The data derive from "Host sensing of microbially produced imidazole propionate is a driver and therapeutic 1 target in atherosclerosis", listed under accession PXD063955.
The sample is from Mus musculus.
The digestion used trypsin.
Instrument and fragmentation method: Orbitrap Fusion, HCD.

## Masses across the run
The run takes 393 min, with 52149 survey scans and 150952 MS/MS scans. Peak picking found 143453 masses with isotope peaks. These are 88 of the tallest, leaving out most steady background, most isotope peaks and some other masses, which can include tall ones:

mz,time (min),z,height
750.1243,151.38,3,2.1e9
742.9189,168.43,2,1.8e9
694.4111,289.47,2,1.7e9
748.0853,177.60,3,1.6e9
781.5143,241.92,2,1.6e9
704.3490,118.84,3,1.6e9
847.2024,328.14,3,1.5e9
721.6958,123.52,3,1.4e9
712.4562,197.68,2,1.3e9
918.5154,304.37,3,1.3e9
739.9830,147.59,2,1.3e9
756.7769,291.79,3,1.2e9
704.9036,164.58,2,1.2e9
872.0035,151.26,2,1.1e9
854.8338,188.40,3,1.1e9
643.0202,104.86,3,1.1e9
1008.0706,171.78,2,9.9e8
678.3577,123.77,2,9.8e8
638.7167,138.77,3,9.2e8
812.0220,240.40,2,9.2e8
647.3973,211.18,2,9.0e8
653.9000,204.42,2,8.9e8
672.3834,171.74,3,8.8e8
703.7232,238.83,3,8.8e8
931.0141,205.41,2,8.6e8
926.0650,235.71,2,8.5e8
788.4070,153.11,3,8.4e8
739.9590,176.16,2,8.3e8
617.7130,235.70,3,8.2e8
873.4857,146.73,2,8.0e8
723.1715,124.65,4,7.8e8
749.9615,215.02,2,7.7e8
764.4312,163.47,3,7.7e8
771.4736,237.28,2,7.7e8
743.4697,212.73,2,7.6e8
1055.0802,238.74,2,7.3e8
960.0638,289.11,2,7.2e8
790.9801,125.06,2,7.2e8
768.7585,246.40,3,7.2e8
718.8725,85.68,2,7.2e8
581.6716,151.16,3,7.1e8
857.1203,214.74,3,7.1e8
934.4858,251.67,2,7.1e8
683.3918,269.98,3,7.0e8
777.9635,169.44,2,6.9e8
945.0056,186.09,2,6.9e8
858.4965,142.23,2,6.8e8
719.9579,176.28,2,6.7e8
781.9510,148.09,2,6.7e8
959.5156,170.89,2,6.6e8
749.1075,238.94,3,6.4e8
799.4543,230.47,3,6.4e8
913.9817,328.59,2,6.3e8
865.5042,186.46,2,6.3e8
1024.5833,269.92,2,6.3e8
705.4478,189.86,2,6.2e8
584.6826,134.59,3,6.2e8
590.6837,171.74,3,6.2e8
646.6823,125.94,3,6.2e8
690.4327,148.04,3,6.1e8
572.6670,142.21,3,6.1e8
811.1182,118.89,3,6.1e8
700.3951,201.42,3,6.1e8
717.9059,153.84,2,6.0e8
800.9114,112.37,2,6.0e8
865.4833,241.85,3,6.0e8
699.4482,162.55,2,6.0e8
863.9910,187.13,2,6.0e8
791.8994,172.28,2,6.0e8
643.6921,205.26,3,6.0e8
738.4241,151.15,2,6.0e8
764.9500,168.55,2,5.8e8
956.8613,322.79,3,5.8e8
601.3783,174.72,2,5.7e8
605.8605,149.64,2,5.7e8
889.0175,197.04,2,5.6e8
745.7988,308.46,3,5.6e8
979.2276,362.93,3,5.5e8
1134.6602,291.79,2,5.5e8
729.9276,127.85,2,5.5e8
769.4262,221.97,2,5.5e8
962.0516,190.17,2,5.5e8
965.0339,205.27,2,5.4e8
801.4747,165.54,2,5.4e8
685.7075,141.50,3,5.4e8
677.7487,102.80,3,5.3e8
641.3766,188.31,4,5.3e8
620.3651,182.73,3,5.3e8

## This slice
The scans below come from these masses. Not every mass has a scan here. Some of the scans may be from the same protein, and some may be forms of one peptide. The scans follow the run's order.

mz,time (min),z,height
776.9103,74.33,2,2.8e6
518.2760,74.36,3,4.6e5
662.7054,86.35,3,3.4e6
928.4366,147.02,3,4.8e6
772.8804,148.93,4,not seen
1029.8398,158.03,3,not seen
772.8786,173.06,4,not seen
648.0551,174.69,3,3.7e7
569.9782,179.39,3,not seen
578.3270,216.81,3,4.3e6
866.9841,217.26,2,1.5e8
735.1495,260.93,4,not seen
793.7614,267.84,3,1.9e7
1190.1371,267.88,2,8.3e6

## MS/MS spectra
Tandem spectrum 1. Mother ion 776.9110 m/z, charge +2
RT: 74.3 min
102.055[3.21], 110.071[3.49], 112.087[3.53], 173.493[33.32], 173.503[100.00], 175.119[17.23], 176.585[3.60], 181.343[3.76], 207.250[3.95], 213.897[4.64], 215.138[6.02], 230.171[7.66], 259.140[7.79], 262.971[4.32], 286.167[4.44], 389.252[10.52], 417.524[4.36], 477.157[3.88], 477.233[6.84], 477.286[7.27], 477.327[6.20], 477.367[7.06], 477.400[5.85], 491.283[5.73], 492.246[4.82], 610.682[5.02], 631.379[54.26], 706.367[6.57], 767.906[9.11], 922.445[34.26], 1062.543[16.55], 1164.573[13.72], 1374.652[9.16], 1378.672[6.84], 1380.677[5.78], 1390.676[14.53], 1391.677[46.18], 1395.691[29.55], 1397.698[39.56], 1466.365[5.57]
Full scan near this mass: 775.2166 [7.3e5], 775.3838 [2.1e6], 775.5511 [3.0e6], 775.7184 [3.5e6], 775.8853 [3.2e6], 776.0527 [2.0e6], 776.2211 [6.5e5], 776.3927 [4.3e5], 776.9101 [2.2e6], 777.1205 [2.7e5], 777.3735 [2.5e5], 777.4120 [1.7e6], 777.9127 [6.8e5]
Peptide: (+304.21)-GESQTDIEITR - 99%
Source protein: T-complex protein 1 subunit gamma (Cct3, P80318)
Fragment annotation: 631.38 (y5) | 922.45 (b6) | 175.12 (y1) | 1062.54 (y9) | 1164.57 (b8) | 389.25 (y3) | 767.91 (prec-H2O++) | 259.14 (y2-NH3) | 706.37 (b4) | 491.28 (b2) | 112.09 (imm R-NH3) | 102.06 (imm E)

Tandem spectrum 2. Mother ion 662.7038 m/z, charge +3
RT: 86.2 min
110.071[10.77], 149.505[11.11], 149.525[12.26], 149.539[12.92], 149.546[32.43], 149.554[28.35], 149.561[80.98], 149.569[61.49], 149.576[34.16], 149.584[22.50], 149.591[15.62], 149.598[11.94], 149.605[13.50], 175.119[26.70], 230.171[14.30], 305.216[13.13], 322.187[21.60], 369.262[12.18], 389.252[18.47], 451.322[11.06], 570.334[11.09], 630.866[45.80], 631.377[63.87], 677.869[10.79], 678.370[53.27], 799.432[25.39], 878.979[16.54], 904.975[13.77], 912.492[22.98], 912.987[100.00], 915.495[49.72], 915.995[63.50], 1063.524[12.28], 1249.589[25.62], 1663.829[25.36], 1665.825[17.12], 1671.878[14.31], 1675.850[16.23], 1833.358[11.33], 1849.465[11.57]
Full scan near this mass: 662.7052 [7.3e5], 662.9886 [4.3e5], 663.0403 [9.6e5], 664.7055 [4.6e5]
Relative to scan 1, this peptide measures about 433.28 Da heavier. The peaks in common include scan 1's y1, y3 and y5.
Peptide: (+304.21)-K(+304.21)GESQ(+0.98)TDIEITR - 95%
Source protein: T-complex protein 1 subunit gamma (Cct3, P80318)
Fragment annotation: 631.38 (y5) | 678.37 (b7++) | 175.12 (y1) | 1249.59 (y11) | 799.43 (b9++) | 389.25 (y3) | 305.22 (tag ion) | 1063.52 (y9) | 369.26 (b1++) | 570.33 (b5++)

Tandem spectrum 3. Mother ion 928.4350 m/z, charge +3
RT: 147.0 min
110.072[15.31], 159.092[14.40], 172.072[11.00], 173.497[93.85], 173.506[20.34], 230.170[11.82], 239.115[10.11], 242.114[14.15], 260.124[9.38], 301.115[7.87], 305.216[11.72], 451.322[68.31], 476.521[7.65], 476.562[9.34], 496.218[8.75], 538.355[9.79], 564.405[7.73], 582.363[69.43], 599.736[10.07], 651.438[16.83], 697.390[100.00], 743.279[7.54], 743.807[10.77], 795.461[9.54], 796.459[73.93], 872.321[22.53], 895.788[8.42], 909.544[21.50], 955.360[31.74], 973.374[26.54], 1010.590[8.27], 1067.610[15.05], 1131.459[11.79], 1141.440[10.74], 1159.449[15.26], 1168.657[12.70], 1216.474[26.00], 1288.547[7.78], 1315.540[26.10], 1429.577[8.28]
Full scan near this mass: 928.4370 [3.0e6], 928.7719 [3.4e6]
Peptide: HTQESC(+57.02)ETWGVNGETGTLVDMK(+304.21) - 99%
Source protein: T-complex protein 1 subunit gamma (Cct3, P80318)
Fragment annotation: 697.39 (y3) | 796.46 (y4) | 582.36 (y2) | 451.32 (y1) | 955.36 (b8-H2O) | 973.37 (b8) | 1315.54 (b11) | 1216.47 (b10) | 872.32 (b7) | 909.54 (y5) | 110.07 (imm H) | 1159.45 (b9) | 1067.61 (y7) | 159.09 (imm W) | 242.11 (internal TGT-H2O) | 1168.66 (y8) | 1131.46 (a9) | 305.22 (tag ion) | 172.07 (internal NG) | 743.81 (b13++) | 1141.44 (b9-H2O) | 239.12 (b2) | 599.74 (b10-H2O++) | 260.12 (internal TGT) | 496.22 (b4) | 1429.58 (b12) | 1010.59 (y6) | 301.12 (internal NGE) | 743.28 (b6)

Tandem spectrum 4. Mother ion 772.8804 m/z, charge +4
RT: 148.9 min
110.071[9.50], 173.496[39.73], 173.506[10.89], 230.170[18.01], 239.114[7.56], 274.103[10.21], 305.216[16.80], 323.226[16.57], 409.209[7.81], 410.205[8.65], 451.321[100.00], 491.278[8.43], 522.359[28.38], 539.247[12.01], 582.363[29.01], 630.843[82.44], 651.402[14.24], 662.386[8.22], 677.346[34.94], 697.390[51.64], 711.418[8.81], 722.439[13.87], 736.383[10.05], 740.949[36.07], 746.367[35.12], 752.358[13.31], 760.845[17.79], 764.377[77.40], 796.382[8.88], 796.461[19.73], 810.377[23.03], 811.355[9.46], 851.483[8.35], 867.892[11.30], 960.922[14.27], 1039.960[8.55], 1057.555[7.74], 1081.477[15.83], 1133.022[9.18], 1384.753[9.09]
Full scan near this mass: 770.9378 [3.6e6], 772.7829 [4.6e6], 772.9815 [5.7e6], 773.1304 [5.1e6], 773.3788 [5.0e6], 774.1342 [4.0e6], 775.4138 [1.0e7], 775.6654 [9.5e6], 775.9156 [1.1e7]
Against scan 3, the neutral mass is about 305.21 Da heavier. Recurring here: scan 3's y1, y2, y3 and y4.
Peptide: (+304.21)-HTQESC(+57.02)ETWGVN(+0.98)GETGTLVDMK(+304.21) - 90%
Source protein: T-complex protein 1 subunit gamma (Cct3, P80318)
Fragment annotation: 451.32 (y1) | 697.39 (y3) | 582.36 (y2) | 810.38 (b11++) | 796.46 (y4) | 760.85 (b10++) | 305.22 (tag ion) | 1081.48 (b17-H2O++) | 960.92 (b14++) | 867.89 (b12++) | 110.07 (imm H) | 1039.96 (b16++)

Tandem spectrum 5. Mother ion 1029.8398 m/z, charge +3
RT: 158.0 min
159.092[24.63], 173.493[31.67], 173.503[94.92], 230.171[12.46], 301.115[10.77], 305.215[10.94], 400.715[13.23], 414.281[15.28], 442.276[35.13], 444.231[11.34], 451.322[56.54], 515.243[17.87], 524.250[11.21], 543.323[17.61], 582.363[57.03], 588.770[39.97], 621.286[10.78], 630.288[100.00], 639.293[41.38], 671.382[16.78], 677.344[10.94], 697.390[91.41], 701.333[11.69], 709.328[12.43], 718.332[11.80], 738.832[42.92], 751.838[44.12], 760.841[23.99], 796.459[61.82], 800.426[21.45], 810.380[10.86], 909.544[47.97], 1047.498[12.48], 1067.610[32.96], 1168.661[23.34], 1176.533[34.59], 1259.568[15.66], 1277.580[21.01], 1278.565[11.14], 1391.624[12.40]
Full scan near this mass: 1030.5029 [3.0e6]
Relative to scan 3, this peptide measures about 304.21 Da heavier. Recurring here: that scan's y1, y2, y3, y4, y5, y7 and y8. Shifted by that mass: scan 3's b2 to 543.32, b4 to 800.43, b6 to 1047.50, b7 to 1176.53, b8 to 1277.58.
Peptide: (+304.21)-HTQESC(+57.02)ETWGVNGETGTLVDMK(+304.21) - 99%
Source protein: T-complex protein 1 subunit gamma (Cct3, P80318)
Fragment annotation: 630.29 (b8-H2O++) | 697.39 (y3) | 796.46 (y4) | 582.36 (y2) | 451.32 (y1) | 909.54 (y5) | 751.84 (b10-H2O++) | 639.29 (b8++) | 588.77 (b7++) | 442.28 (b1) | 1176.53 (b7) | 1067.61 (y7) | 159.09 (imm W) | 760.84 (b10++) | 1168.66 (y8) | 800.43 (b4) | 1277.58 (b8) | 515.24 (b6-H2O++) | 543.32 (b2) | 671.38 (b3) | 1259.57 (b8-H2O) | 414.28 (a1) | 400.72 (b4++) | 1047.50 (b6) | 444.23 (b5++) | 524.25 (b6++) | 305.22 (tag ion) | 810.38 (b11++) | 301.12 (internal NGE)

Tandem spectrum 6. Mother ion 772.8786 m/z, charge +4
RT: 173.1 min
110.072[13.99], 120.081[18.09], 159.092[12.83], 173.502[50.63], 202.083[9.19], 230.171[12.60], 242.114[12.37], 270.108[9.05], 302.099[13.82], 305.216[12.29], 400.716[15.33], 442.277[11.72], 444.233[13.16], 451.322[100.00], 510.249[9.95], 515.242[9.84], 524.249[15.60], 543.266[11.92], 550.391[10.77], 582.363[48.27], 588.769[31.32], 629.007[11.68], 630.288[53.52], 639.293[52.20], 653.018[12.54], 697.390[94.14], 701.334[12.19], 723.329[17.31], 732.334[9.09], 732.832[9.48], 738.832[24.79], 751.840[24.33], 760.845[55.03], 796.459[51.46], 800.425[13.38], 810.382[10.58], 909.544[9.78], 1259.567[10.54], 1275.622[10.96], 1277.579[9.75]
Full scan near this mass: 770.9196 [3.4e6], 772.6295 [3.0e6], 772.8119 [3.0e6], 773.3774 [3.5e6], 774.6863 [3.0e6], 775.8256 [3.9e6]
The same precursor as scan 4, but 24 min later. Shared peaks include that scan's b10++, b11++, y1, y2, y3 and y4.
Peptide: (+304.21)-HTQESC(+57.02)ETWGVN(+0.98)GETGTLVDMK(+304.21) - 80%; (+304.21)-HTQESC(+57.02)ETWGVNGETGTLVDMK(+304.21) isolated at M+1 - 10%
Source protein: T-complex protein 1 subunit gamma (Cct3, P80318)
Fragment annotation for the leading candidate: 451.32 (y1) | 697.39 (y3) | 760.85 (b10++) | 630.29 (b8-H2O++) | 639.29 (b8++) | 796.46 (y4) | 582.36 (y2) | 588.77 (b7++) | 751.84 (b10-H2O++) | 723.33 (b9-H2O++) | 524.25 (b6++) | 400.72 (b4++) | 110.07 (imm H) | 302.10 (internal N(+0.98)GE) | 800.43 (b4) | 444.23 (b5++) | 159.09 (imm W) | 305.22 (tag ion) | 442.28 (b1) | 810.38 (b11++) | 1259.57 (b8-H2O) | 515.24 (b6-H2O++) | 909.54 (y5) | 1277.58 (b8) | 732.83 (b9++ 13C) | 732.33 (b9++)

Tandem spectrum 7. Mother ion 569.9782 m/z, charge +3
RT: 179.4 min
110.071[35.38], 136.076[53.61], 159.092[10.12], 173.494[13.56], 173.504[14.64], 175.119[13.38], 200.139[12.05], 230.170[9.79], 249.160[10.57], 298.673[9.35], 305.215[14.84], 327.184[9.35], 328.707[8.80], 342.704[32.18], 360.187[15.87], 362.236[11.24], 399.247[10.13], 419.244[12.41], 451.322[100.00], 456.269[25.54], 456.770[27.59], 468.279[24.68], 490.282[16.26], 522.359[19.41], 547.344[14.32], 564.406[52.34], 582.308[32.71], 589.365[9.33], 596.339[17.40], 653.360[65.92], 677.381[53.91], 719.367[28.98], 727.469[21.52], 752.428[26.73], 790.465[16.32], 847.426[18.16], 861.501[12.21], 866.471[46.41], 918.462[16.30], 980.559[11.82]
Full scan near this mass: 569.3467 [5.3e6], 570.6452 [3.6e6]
Peptide: (+304.21)-GISDLAQHYLMR - 99%
Source protein: T-complex protein 1 subunit gamma (Cct3, P80318)
Fragment annotation: 677.38 (b4) | 136.08 (imm Y) | 110.07 (imm H) | 582.31 (y4) | 719.37 (y5) | 847.43 (y6) | 790.47 (b5) | 918.46 (y7) | 360.19 (y5++) | 305.22 (tag ion) | 175.12 (y1) | 419.24 (y3) | 861.50 (b6) | 362.24 (b1)
Likely interfering peptide: (+304.21)-YQGVNLYIK(+304.21) (3+, m/z 569.34): 451.32 (y1) | 564.41 (y2) | 596.34 (b2) | 653.36 (b3) | 727.47 (y3) | 752.43 (b4) | 866.47 (b5)

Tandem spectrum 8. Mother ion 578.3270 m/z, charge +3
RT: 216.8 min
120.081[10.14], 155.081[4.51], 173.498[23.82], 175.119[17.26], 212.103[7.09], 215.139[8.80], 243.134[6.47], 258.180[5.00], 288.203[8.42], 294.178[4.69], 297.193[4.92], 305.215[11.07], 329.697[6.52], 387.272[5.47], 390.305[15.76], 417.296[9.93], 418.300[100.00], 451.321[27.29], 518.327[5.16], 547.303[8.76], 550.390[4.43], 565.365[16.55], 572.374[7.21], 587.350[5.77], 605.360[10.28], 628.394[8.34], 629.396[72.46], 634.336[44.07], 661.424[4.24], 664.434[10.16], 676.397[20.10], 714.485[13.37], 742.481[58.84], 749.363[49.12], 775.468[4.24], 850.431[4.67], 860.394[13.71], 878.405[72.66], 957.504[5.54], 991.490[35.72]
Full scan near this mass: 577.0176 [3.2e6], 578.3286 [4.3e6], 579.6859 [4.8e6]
Peptide: (+304.21)-IPGGIIEDSC(+57.02)VLR - 99%
Source protein: T-complex protein 1 subunit gamma (Cct3, P80318)
Fragment annotation: 418.30 (b1) | 878.41 (y7) | 629.40 (b4) | 742.48 (b5) | 749.36 (y6) | 634.34 (y5) | 991.49 (y8) | 175.12 (y1) | 390.31 (a1) | 860.39 (y7-H2O) | 714.49 (a5) | 305.22 (tag ion) | 215.14 (internal IE-CO) | 547.30 (y4) | 288.20 (y2) | 572.37 (b3) | 212.10 (internal PGG) | 243.13 (internal IE) | 387.27 (y3) | 155.08 (internal PG)

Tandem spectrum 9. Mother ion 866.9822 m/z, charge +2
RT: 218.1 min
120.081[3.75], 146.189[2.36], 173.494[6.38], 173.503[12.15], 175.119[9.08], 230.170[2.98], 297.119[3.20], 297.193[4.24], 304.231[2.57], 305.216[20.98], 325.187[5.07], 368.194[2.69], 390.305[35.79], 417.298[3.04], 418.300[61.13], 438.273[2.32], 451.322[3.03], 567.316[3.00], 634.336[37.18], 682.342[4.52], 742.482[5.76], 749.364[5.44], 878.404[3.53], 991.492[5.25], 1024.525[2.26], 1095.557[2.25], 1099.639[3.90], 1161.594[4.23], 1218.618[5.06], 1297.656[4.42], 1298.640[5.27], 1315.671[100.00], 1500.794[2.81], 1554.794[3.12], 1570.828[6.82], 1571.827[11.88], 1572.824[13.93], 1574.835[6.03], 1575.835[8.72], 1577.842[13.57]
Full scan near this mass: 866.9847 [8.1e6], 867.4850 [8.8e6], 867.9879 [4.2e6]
Same neutral mass as scan 8, at another charge. Shared peaks include that scan's b1, b5, y1, y5, y6, y7 and y8.
Peptide: (+304.21)-IPGGIIEDSC(+57.02)VLR - 99%
Source protein: T-complex protein 1 subunit gamma (Cct3, P80318)
Fragment annotation: 1315.67 (y12) | 418.30 (b1) | 634.34 (y5) | 390.31 (a1) | 305.22 (tag ion) | 175.12 (y1) | 742.48 (b5) | 749.36 (y6) | 1298.64 (y12-NH3) | 991.49 (y8) | 325.19 (internal PGGI) | 1218.62 (y11) | 1297.66 (y12-H2O) | 1161.59 (y10) | 1099.64 (b8) | 878.40 (y7) | 567.32 (internal PGGIIE) | 438.27 (internal PGGII)

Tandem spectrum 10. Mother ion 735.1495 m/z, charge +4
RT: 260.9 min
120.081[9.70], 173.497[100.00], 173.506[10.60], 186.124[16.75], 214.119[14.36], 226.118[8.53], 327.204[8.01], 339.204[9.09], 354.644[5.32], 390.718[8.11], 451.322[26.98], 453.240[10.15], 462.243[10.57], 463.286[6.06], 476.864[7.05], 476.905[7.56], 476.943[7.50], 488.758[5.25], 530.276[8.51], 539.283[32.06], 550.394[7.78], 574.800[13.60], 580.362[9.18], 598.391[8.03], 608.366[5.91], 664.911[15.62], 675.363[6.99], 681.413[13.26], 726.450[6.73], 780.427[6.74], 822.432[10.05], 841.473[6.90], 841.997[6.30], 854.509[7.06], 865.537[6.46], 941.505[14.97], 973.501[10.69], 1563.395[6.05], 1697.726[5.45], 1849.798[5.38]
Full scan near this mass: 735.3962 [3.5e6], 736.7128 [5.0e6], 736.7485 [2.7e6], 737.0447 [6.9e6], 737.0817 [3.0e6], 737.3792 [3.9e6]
Peptide: NVLLDPQLVPGGGASEM(+15.99)AVAHALTEK(+304.21) - 45%; NVLLDPQLVP(+15.99)GGGASEMAVAHALTEK(+304.21) - 45%
Source protein: T-complex protein 1 subunit gamma (Cct3, P80318)
Fragment annotation for the leading candidate: 451.32 (y1) | 186.12 (a2) | 941.51 (y17-CH4SO++) | 214.12 (b2) | 681.41 (y3) | 973.50 (y17++) | 580.36 (y2) | 339.20 (internal PQL) | 327.20 (b3) | 780.43 (b7) | 865.54 (y5)

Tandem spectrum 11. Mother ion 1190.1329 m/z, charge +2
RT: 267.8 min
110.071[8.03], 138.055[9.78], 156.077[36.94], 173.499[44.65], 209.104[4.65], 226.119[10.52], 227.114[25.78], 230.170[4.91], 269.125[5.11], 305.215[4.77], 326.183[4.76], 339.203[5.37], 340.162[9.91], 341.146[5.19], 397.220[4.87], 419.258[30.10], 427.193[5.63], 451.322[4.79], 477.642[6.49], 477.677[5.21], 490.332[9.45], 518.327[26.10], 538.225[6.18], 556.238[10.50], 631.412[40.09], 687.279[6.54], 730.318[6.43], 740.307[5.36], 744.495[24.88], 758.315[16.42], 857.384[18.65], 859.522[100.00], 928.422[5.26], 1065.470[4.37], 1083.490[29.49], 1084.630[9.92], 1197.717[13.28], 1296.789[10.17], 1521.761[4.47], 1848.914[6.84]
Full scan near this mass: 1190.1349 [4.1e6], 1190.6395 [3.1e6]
Peptide: (+304.21)-NVLLDPQLVPGGGASEMAVAH - 99%
Source protein: T-complex protein 1 subunit gamma (Cct3, P80318)
Fragment annotation: 859.52 (b5) | 631.41 (b3) | 156.08 (y1) | 419.26 (b1) | 1083.49 (y12) | 518.33 (b2) | 227.11 (y2) | 744.50 (b4) | 1197.72 (b8) | 226.12 (internal PQ) | 1296.79 (b9) | 1084.63 (b7) | 340.16 (internal PGGGA) | 490.33 (a2) | 110.07 (imm H) | 427.19 (internal PGGGAS) | 339.20 (internal PQL) | 341.15 (internal DPQ) | 269.13 (internal PGGG) | 397.22 (y4) | 305.22 (tag ion) | 326.18 (y3) | 209.10 (y2-H2O) | 1065.47 (y12-H2O)

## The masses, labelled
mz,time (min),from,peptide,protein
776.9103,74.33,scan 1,(+304.21)-GESQTDIEITR,Cct3
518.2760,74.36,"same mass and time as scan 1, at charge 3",(+304.21)-GESQTDIEITR,Cct3
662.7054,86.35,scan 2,(+304.21)-K(+304.21)GESQ(+0.98)TDIEITR,Cct3
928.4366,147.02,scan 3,HTQESC(+57.02)ETWGVNGETGTLVDMK(+304.21),Cct3
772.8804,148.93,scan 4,(+304.21)-HTQESC(+57.02)ETWGVN(+0.98)GETGTLVDMK(+304.21),Cct3
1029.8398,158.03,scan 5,(+304.21)-HTQESC(+57.02)ETWGVNGETGTLVDMK(+304.21),Cct3
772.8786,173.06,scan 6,(+304.21)-HTQESC(+57.02)ETWGVN(+0.98)GETGTLVDMK(+304.21) (uncertain),Cct3
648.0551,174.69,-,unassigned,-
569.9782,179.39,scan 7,(+304.21)-GISDLAQHYLMR,Cct3
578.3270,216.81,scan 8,(+304.21)-IPGGIIEDSC(+57.02)VLR,Cct3
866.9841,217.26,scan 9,(+304.21)-IPGGIIEDSC(+57.02)VLR,Cct3
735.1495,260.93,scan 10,NVLLDPQLVPGGGASEM(+15.99)AVAHALTEK(+304.21) (site uncertain),Cct3
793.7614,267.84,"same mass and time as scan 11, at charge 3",(+304.21)-NVLLDPQLVPGGGASEMAVAH,Cct3
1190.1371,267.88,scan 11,(+304.21)-NVLLDPQLVPGGGASEMAVAH,Cct3

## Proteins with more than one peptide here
- Scans 1, 2, 3, 4, 5, 6, 7, 8, 9, 10 and 11: 7 peptides of T-complex protein 1 subunit gamma (Cct3, P80318). These scans cover residues 204-216, 249-260, 295-306, 400-425 and 470-491 of its 545 residues.